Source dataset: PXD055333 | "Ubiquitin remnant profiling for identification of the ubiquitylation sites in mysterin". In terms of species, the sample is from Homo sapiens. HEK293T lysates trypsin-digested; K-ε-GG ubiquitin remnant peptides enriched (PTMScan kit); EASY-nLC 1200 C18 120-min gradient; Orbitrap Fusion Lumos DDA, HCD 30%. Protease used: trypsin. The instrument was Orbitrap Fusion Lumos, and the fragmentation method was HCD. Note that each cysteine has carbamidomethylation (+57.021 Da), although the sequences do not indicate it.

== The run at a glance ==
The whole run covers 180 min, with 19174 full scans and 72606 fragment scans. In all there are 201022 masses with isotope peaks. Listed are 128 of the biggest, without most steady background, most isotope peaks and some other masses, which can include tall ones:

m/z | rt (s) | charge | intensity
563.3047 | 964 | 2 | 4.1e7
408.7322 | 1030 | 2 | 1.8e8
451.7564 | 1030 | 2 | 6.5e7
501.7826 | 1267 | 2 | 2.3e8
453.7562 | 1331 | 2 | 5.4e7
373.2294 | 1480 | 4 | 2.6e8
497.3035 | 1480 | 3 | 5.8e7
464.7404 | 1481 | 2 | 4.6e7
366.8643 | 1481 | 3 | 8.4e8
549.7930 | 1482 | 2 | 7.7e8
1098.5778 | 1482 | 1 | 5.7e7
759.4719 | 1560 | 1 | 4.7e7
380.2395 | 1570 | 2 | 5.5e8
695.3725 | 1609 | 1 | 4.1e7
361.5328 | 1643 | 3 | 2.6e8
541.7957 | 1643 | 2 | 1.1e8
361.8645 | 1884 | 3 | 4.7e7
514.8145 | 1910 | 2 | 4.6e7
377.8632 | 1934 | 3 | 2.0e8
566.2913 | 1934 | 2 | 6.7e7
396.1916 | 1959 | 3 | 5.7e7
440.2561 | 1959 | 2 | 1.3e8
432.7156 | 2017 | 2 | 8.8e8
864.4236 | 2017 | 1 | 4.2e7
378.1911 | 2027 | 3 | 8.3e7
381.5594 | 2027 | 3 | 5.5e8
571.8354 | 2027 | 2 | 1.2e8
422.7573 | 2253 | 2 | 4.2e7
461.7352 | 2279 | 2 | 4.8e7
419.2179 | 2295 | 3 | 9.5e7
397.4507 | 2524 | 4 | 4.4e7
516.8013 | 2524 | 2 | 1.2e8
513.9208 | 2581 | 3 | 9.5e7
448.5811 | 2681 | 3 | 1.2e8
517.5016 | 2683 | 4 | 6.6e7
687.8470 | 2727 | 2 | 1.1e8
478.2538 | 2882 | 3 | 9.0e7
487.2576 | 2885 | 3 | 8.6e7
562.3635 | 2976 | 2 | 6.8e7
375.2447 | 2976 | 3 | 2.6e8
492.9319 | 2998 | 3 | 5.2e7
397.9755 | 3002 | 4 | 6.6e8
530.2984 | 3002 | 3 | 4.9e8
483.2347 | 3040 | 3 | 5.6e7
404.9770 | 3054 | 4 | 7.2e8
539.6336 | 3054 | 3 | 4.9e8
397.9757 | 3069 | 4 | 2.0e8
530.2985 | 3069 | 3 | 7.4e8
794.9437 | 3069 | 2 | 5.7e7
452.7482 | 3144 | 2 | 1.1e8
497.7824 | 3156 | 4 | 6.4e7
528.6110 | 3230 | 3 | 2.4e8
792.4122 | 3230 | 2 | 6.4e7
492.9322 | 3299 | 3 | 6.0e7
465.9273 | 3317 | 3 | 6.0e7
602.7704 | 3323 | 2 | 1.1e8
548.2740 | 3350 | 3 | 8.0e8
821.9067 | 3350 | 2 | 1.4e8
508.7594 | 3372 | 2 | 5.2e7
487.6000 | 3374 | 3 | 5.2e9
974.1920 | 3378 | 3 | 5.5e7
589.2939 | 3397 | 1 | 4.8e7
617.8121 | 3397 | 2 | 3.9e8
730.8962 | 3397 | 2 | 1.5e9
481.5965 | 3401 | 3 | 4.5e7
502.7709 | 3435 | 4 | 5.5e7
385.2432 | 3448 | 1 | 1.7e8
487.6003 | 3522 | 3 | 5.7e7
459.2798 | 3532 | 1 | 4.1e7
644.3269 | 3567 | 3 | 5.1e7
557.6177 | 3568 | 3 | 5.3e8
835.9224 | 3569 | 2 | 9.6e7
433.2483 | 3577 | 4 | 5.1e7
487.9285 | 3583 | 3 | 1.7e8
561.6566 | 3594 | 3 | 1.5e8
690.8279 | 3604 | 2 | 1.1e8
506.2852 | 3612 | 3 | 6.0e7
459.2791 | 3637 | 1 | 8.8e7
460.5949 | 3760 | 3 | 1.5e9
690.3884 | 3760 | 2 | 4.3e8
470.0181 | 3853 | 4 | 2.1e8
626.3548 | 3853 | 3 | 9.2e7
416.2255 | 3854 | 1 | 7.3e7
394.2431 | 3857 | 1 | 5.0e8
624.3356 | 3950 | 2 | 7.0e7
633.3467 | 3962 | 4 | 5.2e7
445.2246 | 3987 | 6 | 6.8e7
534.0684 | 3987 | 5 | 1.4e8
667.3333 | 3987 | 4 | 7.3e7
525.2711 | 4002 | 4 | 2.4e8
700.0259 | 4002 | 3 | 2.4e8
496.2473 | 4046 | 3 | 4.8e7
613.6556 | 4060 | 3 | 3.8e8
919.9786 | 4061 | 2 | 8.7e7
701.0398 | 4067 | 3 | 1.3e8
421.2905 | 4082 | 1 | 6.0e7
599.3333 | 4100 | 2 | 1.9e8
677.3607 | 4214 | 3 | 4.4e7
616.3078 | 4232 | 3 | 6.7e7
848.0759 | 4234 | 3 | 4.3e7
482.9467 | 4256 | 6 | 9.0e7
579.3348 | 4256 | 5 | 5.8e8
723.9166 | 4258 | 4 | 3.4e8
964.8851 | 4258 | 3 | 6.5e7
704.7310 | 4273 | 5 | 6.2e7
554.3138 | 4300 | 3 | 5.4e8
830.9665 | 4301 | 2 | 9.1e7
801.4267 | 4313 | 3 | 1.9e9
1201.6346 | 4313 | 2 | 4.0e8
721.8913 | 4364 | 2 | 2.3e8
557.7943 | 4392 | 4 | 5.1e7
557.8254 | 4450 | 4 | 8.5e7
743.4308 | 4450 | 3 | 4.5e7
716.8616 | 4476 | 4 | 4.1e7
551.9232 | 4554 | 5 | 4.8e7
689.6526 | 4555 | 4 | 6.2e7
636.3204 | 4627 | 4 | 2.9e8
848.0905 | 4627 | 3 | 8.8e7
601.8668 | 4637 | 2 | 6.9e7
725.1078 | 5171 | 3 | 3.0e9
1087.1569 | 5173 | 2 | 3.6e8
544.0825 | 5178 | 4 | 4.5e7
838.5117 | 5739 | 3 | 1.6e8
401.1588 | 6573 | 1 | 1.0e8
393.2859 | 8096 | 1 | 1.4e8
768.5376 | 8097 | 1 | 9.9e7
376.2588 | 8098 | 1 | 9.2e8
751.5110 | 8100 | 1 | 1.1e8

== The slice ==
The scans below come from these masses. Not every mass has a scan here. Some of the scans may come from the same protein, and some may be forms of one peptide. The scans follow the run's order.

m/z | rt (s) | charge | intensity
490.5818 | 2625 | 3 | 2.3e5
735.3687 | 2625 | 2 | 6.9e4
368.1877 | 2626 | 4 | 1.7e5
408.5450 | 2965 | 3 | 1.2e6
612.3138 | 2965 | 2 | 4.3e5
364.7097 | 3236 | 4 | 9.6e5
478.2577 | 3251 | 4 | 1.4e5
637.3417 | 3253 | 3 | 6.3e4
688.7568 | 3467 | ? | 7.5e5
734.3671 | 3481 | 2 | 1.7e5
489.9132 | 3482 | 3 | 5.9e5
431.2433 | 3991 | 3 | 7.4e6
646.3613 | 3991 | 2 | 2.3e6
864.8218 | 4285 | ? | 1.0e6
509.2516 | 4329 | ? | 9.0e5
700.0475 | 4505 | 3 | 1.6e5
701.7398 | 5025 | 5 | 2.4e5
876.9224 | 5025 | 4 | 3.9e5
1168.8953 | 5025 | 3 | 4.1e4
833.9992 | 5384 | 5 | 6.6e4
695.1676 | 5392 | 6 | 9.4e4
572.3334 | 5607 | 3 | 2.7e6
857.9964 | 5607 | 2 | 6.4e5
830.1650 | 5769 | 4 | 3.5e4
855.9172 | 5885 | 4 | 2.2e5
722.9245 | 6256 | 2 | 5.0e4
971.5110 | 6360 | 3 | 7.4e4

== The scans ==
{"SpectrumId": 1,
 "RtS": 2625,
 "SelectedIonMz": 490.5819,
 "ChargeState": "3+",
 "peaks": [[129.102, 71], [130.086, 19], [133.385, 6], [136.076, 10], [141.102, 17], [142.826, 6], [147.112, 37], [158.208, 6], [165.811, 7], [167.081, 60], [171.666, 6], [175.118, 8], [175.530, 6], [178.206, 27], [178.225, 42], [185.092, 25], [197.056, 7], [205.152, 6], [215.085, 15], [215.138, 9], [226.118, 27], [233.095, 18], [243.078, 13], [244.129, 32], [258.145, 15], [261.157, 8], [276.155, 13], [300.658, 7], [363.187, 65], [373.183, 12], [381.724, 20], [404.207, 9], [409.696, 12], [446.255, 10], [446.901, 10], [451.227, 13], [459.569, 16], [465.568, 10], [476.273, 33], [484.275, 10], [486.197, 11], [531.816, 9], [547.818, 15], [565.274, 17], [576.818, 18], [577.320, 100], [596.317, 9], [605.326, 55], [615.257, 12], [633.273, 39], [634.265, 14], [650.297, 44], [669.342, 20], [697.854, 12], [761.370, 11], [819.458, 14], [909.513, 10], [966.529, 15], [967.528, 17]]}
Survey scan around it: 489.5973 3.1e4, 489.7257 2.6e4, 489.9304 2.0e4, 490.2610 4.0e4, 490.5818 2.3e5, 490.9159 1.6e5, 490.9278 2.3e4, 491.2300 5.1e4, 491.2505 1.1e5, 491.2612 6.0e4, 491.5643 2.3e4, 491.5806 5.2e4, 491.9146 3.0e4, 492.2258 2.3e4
Candidate: EMDKFK[+114.0429]TLSEK [99%]
Annotation: 577.320 [y5], 129.102 [y1-H2O], 363.187 [y3], 605.326 [y9^2], 633.273 [b5-H2O], 147.112 [y1], 476.273 [y4], 244.129 [DK internal], 130.086 [y1-NH3], 233.095 [a2], 967.528 [y7 iso1], 966.529 [y7], 547.818 [y8^2], 258.145 [y2-H2O], 634.265 [b5-NH3], 819.458 [y6], 243.078 [b2-H2O], 276.155 [y2], 486.197 [b4-H2O], 596.317 [y9-H2O^2], 215.138 [TL internal]

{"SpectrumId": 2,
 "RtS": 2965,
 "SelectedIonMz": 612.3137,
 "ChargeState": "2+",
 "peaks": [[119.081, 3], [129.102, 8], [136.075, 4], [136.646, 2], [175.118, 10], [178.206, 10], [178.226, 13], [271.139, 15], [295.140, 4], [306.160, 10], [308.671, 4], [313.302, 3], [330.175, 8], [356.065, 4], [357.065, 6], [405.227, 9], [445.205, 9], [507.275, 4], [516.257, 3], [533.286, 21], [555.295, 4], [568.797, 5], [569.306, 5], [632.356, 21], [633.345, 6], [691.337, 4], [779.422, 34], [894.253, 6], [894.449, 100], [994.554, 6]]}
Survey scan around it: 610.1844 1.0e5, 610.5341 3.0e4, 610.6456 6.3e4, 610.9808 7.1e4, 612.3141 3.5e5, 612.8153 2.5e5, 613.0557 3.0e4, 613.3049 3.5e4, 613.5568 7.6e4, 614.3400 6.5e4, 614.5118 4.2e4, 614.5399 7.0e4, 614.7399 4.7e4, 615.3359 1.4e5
Candidate: SK[+114.0429]DFVQVMR [99%]
Annotation: 894.449 [y7], 779.422 [y6], 632.356 [y5], 533.286 [y4], 175.118 [y1], 306.160 [y2], 405.227 [y3], 445.205 [b3], 330.175 [b2], 568.797 [y8^2], 691.337 [b5], 516.257 [y4-NH3]

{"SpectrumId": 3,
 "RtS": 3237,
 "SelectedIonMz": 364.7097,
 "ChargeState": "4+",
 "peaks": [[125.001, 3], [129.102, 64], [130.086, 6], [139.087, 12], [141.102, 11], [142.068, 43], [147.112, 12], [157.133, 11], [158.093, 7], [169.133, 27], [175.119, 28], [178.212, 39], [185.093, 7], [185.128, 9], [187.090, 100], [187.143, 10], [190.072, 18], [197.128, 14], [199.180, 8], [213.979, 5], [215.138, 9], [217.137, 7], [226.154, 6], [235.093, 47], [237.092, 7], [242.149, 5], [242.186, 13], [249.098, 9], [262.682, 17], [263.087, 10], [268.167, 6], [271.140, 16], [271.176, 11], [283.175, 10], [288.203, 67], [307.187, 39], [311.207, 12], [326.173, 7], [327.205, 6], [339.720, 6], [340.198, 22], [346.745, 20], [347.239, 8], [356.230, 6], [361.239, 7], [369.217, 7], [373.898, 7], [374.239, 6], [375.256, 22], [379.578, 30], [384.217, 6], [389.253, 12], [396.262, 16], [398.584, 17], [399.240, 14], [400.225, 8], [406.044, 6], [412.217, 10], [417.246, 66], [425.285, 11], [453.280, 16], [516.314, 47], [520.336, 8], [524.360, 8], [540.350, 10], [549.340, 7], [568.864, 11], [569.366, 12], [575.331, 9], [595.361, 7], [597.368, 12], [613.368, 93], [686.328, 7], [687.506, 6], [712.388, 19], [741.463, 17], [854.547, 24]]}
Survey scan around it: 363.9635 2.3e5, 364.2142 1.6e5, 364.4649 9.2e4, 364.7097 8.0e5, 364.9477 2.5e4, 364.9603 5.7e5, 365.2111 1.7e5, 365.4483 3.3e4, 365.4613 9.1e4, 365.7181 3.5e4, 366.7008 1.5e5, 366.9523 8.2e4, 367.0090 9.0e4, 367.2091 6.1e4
Candidate: MMPK[+114.0429]LKPVELR [95%]
Annotation: 613.368 [y5], 288.203 [y2], 417.246 [y3], 235.093 [a2], 516.314 [y4], 307.187 [y5^2], 175.119 [y1], 854.547 [y7], 398.584 [y9^3], 741.463 [y6], 453.280 [PK[+114.0429]L internal], 399.240 [y3-H2O], 597.368 [y9^2], 271.176 [y2-NH3], 263.087 [b2], 595.361 [y5-H2O], 158.093 [y1-NH3], 326.173 [PVE internal]

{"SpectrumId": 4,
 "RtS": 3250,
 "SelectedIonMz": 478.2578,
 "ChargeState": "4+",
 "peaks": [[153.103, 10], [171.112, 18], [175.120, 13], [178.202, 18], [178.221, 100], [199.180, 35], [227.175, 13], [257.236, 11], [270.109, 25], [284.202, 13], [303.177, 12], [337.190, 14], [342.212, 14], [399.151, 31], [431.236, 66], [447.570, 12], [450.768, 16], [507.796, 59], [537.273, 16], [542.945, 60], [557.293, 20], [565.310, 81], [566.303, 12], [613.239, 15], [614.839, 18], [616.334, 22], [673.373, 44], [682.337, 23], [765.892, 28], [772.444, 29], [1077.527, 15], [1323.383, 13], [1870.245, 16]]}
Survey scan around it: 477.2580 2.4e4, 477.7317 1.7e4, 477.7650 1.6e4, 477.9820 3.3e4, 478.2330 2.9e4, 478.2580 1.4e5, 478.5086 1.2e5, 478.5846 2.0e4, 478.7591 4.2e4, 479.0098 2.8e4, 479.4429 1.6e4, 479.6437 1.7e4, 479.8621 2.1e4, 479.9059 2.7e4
Candidate: LGLPGDEVDNKVK[+114.0429]GAAGR [99%]
Annotation: 565.310 [y10^2], 431.236 [y5], 542.945 [y15^3], 507.796 [y9^2], 673.373 [y6], 399.151 [PGDE internal], 772.444 [y7], 270.109 [PGD internal], 682.337 [b7], 171.112 [b2], 614.839 [y11^2], 450.768 [y8^2], 337.190 [y6^2], 342.212 [VK[+114.0429] internal], 175.120 [y1], 284.202 [b3], 303.177 [y3], 153.103 [b2-H2O]

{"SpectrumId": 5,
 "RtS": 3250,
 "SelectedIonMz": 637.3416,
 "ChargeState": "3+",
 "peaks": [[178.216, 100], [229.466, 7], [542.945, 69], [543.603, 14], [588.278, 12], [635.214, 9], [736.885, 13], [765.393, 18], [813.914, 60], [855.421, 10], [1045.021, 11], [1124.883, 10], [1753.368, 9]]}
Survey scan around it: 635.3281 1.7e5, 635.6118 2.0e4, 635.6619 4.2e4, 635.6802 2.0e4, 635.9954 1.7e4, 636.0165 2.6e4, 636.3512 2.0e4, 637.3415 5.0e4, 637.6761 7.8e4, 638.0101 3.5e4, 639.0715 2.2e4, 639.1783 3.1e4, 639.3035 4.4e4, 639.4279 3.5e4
Candidate: LGLPGDEVDNK[+114.0429]VKGAAGR [35%]; or LGLPGDEVDNKVK[+114.0429]GAAGR [20%]
Annotation, taking the likeliest candidate: 542.945 [y15^3], 813.914 [y15^2], 765.393 [y14^2], 736.885 [y13^2]

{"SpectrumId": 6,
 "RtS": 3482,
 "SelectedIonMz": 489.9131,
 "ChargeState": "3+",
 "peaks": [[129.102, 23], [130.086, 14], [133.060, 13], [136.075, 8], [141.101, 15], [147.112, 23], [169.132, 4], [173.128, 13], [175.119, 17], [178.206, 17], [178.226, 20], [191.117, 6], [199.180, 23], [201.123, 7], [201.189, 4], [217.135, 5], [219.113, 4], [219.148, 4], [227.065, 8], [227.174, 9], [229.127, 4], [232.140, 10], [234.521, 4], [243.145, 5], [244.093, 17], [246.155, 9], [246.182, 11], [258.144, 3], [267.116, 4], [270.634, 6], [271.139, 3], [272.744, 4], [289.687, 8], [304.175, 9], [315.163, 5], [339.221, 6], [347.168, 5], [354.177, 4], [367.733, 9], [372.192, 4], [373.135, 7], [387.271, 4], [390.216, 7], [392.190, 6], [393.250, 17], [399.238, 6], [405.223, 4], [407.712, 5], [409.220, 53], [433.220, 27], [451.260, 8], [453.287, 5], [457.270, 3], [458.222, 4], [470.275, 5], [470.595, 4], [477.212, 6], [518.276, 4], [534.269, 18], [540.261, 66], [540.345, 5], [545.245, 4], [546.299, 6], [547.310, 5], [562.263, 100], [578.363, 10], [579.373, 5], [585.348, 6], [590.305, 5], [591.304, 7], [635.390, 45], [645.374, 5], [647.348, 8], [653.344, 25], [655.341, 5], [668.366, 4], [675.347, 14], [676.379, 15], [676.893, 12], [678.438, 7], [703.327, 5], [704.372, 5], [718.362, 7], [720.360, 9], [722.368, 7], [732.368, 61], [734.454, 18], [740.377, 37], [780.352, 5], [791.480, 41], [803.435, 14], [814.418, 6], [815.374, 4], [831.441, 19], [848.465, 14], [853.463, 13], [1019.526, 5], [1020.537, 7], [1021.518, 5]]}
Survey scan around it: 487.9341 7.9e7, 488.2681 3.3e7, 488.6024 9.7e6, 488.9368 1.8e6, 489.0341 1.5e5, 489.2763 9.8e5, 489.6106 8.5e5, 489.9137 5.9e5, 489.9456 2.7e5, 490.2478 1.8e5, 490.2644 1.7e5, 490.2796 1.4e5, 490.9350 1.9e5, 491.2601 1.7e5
Candidate: DQEK[+114.0429]LSLMYAR [99%]
Annotation: 540.261 [y4], 409.220 [y3], 740.377 [y6], 653.344 [y5], 175.119 [y1], 244.093 [b2], 853.463 [y7], 246.155 [y2], 136.075 [Imm-Y], 227.065 [b2-NH3], 722.368 [y6-H2O], 373.135 [b3], 270.634 [y4^2], 392.190 [y3-NH3], 229.127 [y2-NH3]

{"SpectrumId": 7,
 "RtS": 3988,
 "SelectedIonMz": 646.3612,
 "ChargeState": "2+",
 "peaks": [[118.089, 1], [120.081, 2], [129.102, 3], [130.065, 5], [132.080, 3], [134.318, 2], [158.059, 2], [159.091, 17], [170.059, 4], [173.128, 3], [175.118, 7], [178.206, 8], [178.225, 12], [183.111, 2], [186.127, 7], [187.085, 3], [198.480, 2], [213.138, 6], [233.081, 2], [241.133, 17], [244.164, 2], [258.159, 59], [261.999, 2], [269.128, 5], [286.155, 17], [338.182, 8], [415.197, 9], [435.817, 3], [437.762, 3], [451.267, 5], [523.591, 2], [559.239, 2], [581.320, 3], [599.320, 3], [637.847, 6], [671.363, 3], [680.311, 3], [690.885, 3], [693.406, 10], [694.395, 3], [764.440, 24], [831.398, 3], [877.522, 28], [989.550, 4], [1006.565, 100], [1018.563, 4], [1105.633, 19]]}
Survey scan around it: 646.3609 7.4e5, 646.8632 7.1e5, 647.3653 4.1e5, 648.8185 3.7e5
Candidate: WVELAK[+114.0429]LYR [99%]
Annotation: 1006.565 [y7], 258.159 [a2], 877.522 [y6], 764.440 [y5], 1105.633 [y8], 159.091 [Imm-W], 286.155 [b2], 693.406 [y4], 415.197 [b3], 338.182 [y2], 175.118 [y1], 637.847 [p-NH3^2], 451.267 [y3], 599.320 [b5]

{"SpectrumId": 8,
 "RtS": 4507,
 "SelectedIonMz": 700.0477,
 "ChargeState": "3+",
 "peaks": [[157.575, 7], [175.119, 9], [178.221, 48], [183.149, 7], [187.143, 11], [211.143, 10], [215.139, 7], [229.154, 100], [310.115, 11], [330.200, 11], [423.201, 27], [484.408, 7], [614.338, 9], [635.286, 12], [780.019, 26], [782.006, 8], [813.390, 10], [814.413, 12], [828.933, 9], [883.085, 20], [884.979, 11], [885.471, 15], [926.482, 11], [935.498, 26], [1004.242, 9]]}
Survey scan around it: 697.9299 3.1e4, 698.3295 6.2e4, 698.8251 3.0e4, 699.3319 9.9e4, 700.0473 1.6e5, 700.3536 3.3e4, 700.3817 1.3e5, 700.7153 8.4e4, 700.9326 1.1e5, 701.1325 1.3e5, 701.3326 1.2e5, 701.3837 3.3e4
Candidate: HGDLPDIQIK[+114.0429]HSSLITPL [90%]
Annotation: 229.154 [y2], 423.201 [b4], 935.498 [b16^2], 635.286 [b6], 884.979 [b15^2], 330.200 [y3], 187.143 [IT-CO internal], 310.115 [b3], 926.482 [b16-H2O^2], 211.143 [y2-H2O], 215.139 [IT internal]

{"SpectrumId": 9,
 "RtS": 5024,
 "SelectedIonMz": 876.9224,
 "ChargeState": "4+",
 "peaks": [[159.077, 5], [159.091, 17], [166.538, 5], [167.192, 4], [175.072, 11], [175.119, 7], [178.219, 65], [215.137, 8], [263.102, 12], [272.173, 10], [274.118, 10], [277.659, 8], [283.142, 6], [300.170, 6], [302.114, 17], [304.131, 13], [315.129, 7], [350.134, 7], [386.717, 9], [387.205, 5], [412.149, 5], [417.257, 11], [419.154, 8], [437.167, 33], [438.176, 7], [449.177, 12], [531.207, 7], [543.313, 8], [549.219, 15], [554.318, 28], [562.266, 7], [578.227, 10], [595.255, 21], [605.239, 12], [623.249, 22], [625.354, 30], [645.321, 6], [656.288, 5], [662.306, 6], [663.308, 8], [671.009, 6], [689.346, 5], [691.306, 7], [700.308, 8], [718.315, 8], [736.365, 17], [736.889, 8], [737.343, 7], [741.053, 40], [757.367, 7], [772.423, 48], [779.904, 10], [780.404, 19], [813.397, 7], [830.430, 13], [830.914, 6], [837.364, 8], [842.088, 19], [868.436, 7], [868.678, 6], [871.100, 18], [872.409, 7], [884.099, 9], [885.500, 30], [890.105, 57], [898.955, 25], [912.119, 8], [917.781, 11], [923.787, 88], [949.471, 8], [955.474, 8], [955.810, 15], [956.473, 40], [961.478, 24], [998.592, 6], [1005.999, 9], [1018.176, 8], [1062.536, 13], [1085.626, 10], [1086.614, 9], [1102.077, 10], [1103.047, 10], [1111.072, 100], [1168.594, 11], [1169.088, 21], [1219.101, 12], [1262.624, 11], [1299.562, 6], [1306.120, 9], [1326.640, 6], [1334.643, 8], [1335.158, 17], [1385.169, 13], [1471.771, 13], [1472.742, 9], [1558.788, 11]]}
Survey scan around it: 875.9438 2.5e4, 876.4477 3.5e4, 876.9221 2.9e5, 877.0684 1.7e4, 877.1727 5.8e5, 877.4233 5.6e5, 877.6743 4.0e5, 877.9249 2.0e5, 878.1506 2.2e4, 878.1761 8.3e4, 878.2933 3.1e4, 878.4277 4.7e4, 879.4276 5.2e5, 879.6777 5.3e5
Candidate: SSFDWLTGSSTDPLVDHTSPSSDSLLFAHK[+114.0429]R [99%]
Annotation: 1111.072 [y19^2], 923.787 [y25^3], 890.105 [y24^3], 772.423 [y5], 741.053 [y19^3], 956.473 [y16^2], 437.167 [b4], 625.354 [y4], 885.500 [y6], 554.318 [y3], 898.955 [y15^2], 961.478 [y26^3], 623.249 [b5], 1169.088 [y20^2 iso1], 595.255 [a5], 780.404 [y13^2 iso1], 842.088 [y22^3], 871.100 [y23^3], 159.091 [Imm-W], 302.114 [DW internal], 1385.169 [y25^2], 830.430 [y14^2], 1471.771 [y12], 304.131 [b3-H2O], 1062.536 [y18^2], 263.102 [FD internal], 605.239 [b5-H2O], 1219.101 [y21^2], 175.072 [b2], 1262.624 [y22^2], 1168.594 [y20^2], 1558.788 [y13], 417.257 [y2], 1085.626 [y8], 274.118 [DW-CO internal], 779.904 [y13^2], 1102.077 [y19-H2O^2], 386.717 [y5^2], 1306.120 [y23^2], 1005.999 [y17^2], 543.313 [y8^2], 1334.643 [y24^2], 277.659 [y3^2], 215.137 [LT internal], 718.315 [b6-H2O], 419.154 [b4-H2O], 837.364 [b7], 562.266 [FDWL internal], 175.119 [y1], 872.409 [p-H2O^4], 350.134 [SFD internal], 671.009 [y17^3], 300.170 [WL internal], 998.592 [y7], 159.077 [TG internal]

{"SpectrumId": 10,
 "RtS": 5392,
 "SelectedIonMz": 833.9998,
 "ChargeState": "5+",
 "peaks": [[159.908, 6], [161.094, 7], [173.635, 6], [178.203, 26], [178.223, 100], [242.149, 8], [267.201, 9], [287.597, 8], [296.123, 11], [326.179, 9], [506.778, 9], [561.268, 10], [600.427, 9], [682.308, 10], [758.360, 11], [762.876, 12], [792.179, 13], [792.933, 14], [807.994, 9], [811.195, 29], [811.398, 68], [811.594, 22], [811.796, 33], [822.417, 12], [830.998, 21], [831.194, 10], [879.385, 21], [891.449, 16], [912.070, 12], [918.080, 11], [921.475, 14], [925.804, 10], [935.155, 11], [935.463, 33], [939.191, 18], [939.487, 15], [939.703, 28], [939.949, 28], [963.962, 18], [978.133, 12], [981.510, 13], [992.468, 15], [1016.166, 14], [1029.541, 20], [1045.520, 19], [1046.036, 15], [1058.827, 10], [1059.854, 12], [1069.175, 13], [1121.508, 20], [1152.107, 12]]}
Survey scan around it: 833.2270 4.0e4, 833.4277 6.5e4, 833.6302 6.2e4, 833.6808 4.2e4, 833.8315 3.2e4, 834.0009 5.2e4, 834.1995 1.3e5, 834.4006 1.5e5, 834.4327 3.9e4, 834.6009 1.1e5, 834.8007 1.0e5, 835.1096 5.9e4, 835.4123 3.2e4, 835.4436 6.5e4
Candidate: DPTVHDDVLELEMDELNRHECMAPLTALVK[+114.0429]HMHR [60%]
Annotation: 879.385 [b8], 1121.508 [b10], 891.449 [y21^3], 992.468 [b9], 921.475 [y6], 978.133 [y23^3], 822.417 [y5], 296.123 [b3-H2O], 561.268 [b10^2], 1058.827 [y25^3]

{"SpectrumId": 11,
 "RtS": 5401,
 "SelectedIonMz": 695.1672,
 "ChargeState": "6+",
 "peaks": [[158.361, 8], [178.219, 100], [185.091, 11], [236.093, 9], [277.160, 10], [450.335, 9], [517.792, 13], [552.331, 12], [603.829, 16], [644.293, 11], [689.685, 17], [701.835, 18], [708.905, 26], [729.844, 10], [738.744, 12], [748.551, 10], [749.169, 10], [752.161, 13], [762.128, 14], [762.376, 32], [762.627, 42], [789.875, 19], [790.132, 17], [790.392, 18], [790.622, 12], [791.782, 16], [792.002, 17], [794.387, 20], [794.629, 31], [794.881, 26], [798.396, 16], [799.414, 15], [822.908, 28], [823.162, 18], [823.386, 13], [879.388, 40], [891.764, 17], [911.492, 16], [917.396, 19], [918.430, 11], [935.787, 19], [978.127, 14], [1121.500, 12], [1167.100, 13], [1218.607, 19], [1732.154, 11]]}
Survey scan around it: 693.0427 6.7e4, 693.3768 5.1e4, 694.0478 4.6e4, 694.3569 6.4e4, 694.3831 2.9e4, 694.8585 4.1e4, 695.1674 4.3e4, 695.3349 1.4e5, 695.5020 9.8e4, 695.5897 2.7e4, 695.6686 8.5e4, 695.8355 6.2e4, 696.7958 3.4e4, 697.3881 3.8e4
Candidate: DPTVHDDVLELEMDELNRHECMAPLTALVK[+114.0429]HMHR [60%]
Annotation: 879.388 [b8], 708.905 [y11^2], 917.396 [b23^3], 603.829 [y9^2], 978.127 [y23^3], 517.792 [y7^2], 1121.500 [b10], 185.091 [a2]

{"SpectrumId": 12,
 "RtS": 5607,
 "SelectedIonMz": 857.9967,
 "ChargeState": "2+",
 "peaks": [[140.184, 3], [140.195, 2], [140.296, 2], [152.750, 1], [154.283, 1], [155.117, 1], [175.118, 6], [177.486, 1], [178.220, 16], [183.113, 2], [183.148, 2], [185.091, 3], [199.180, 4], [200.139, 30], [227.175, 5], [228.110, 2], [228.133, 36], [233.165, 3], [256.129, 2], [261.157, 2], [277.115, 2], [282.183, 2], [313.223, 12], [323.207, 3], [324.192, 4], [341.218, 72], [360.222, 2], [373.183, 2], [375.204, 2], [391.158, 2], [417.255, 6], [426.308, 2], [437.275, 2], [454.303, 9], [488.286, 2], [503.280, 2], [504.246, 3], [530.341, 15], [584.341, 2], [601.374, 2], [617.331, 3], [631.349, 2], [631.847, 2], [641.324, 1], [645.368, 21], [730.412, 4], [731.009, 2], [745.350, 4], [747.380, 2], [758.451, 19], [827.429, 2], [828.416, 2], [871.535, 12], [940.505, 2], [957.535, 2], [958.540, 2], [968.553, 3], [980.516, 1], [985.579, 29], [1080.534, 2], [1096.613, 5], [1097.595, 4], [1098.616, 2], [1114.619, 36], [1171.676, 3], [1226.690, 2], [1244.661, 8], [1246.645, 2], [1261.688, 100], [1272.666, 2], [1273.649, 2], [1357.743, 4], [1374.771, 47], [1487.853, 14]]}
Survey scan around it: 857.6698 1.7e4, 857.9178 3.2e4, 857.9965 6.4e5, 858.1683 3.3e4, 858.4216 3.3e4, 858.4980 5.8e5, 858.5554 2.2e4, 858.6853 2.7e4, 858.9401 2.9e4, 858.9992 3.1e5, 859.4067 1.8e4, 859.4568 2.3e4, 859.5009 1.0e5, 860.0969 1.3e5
Candidate: NLLIFENLIDLK[+114.0429]R [99%]
Annotation: 1261.688 [y9], 341.218 [b3], 1374.771 [y10], 1114.619 [y8], 228.133 [b2], 200.139 [a2], 985.579 [y7], 645.368 [y4], 758.451 [y5], 530.341 [y3], 1487.853 [y11], 313.223 [a3], 871.535 [y6], 454.303 [b4], 1244.661 [y9-NH3], 175.118 [y1], 417.255 [y2], 227.175 [LL internal], 1096.613 [y8-H2O], 1357.743 [y10-NH3], 1097.595 [y8-NH3], 730.412 [b6], 324.192 [b3-NH3], 199.180 [LL-CO internal], 968.553 [y7-NH3], 504.246 [IFEN internal], 323.207 [b3-H2O], 233.165 [IF-CO internal], 391.158 [FEN internal], 426.308 [a4], 631.847 [y9^2 iso1], 958.540 [b8 iso1], 957.535 [b8], 827.429 [b7-NH3], 631.349 [y9^2], 584.341 [b5-NH3], 940.505 [b8-NH3], 261.157 [IF internal], 601.374 [b5], 437.275 [b4-NH3]

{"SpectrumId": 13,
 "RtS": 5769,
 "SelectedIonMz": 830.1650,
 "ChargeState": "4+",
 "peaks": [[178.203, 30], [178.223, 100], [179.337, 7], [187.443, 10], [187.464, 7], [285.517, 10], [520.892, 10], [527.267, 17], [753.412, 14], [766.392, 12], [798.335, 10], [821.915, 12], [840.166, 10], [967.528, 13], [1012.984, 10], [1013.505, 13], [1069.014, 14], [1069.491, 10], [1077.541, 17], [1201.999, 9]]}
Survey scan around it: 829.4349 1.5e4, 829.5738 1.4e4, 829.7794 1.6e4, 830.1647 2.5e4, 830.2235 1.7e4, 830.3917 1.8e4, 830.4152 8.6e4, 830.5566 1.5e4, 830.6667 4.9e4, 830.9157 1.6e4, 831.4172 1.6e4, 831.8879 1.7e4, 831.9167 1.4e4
Candidate: AK[+114.0429]YYIQNGIQSFMQNYSSIDVLLHQSR [60%]
Annotation: 527.267 [y4], 967.528 [y8], 766.392 [y13^2], 821.915 [y14-NH3^2], 1012.984 [y17^2]

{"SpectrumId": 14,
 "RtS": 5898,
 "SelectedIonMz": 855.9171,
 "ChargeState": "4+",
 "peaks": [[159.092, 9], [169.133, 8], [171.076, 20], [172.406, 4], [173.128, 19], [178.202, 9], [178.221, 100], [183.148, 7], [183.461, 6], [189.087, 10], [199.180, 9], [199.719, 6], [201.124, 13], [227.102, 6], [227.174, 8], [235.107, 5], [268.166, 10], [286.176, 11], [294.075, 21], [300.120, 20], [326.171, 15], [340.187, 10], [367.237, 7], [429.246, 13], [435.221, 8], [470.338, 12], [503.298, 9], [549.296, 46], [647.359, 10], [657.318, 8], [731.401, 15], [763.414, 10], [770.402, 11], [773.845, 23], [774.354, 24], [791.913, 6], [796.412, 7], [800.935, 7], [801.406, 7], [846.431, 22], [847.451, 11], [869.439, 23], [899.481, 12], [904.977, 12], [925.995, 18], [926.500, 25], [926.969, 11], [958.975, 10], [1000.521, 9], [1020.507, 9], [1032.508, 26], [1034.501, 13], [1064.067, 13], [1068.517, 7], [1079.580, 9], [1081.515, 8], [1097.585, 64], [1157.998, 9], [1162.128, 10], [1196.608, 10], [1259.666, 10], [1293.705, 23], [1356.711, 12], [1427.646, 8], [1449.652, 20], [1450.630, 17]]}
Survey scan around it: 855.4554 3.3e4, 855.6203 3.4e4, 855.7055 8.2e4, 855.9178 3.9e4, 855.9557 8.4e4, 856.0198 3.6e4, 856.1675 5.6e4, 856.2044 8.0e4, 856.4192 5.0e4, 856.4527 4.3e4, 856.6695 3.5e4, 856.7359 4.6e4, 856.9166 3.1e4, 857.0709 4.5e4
Candidate: LLNTWTNRYPDAK[+114.0429]MDPMNIWDDIITNR [90%]
Annotation: 1032.508 [y8], 846.431 [y7], 731.401 [y6], 1259.666 [b10], 159.092 [Imm-W], 503.298 [y4], 199.180 [a2], 1081.515 [b17^2], 227.174 [b2]

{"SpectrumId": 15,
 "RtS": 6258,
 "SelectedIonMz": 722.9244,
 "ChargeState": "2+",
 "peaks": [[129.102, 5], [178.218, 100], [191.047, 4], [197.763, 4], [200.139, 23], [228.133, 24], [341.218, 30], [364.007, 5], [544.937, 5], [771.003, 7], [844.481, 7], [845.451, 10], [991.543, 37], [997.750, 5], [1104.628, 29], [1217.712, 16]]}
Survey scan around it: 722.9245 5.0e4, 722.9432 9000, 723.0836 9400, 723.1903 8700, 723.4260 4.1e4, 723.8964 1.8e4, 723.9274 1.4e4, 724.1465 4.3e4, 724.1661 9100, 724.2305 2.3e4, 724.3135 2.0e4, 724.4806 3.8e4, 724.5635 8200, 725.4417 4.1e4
Against scan 12, this peptide measures about 270.14 Da lighter. Shared peaks include that scan's b2 and b3. Shifted by that mass: scan 12's y8 to 844.481 (y7 here), y9 to 991.543 (y8 here), y10 to 1104.628 (y9 here), y11 to 1217.712 (y10 here).
Candidate: NLLIFENLIDLK [90%]
Annotation: 991.543 [y8], 341.218 [b3], 1104.628 [y9], 228.133 [b2], 200.139 [a2], 1217.712 [y10], 844.481 [y7], 129.102 [y1-H2O]

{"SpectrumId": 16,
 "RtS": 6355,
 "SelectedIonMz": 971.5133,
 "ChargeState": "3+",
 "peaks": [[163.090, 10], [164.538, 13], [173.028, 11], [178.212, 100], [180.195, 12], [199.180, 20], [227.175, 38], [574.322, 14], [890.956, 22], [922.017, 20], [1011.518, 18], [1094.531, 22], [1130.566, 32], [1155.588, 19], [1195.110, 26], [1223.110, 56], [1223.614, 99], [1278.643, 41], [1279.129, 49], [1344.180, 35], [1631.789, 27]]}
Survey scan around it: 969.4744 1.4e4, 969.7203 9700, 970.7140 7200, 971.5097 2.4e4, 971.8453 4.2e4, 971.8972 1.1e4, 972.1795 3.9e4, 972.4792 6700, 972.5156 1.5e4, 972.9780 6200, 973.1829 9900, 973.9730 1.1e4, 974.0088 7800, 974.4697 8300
Candidate: LLLQGEADQSLLTFIDK[+114.0429]AMHGELQK [60%]
Annotation: 1223.614 [y21^2 iso1], 1223.110 [y21^2], 1278.643 [y22-NH3^2], 227.175 [b2], 1631.789 [y13], 199.180 [a2], 1155.588 [y9], 574.322 [y5]

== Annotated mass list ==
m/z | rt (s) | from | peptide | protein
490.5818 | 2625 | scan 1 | EMDKFK[+114.0429]TLSEK | PRKDC
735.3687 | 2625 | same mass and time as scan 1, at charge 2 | EMDKFK[+114.0429]TLSEK | PRKDC
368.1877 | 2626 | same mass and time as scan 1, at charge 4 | EMDKFK[+114.0429]TLSEK | PRKDC
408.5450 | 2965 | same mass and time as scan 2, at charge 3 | SK[+114.0429]DFVQVMR | PRKDC
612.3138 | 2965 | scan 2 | SK[+114.0429]DFVQVMR | PRKDC
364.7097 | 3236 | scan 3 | MMPK[+114.0429]LKPVELR | PRKDC
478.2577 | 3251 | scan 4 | LGLPGDEVDNKVK[+114.0429]GAAGR | PRKDC
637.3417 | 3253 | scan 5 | LGLPGDEVDNK[+114.0429]VKGAAGR (only a guess) | PRKDC, if the peptide is right
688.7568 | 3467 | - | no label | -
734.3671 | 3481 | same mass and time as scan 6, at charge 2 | DQEK[+114.0429]LSLMYAR | PRKDC
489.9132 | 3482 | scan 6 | DQEK[+114.0429]LSLMYAR | PRKDC
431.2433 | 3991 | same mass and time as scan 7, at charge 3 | WVELAK[+114.0429]LYR | PRKDC
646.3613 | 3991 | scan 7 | WVELAK[+114.0429]LYR | PRKDC
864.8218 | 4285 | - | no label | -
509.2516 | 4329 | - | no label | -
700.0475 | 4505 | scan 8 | HGDLPDIQIK[+114.0429]HSSLITPL | PRKDC
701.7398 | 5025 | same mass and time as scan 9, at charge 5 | SSFDWLTGSSTDPLVDHTSPSSDSLLFAHK[+114.0429]R | PRKDC
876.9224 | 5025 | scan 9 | SSFDWLTGSSTDPLVDHTSPSSDSLLFAHK[+114.0429]R | PRKDC
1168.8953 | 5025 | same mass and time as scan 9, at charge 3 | SSFDWLTGSSTDPLVDHTSPSSDSLLFAHK[+114.0429]R | PRKDC
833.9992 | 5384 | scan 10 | DPTVHDDVLELEMDELNRHECMAPLTALVK[+114.0429]HMHR (uncertain) | PRKDC, if the peptide is right
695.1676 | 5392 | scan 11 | DPTVHDDVLELEMDELNRHECMAPLTALVK[+114.0429]HMHR (uncertain) | PRKDC, if the peptide is right
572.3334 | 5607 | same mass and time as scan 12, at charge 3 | NLLIFENLIDLK[+114.0429]R | PRKDC
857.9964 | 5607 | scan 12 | NLLIFENLIDLK[+114.0429]R | PRKDC
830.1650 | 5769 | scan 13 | AK[+114.0429]YYIQNGIQSFMQNYSSIDVLLHQSR (uncertain) | PRKDC, if the peptide is right
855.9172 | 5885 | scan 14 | LLNTWTNRYPDAK[+114.0429]MDPMNIWDDIITNR | PRKDC
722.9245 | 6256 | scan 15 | NLLIFENLIDLK | PRKDC
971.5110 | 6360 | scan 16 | LLLQGEADQSLLTFIDK[+114.0429]AMHGELQK (uncertain) | PRKDC, if the peptide is right

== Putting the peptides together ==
- Scans 1, 2, 3, 4, 6, 7, 8, 9, 12, 14 and 15: 11 peptides of DNA-dependent protein kinase catalytic subunit (PRKDC, P78527). These scans cover residues 1974-1986, 2417-2425, 2442-2452, 2654-2684, 2705-2722, 2735-2745, 2777-2794, 2819-2829, 2923-2931 and 3160-3186 of its 4128 residues. Scans 5, 10, 11, 13 and 16 may belong here too.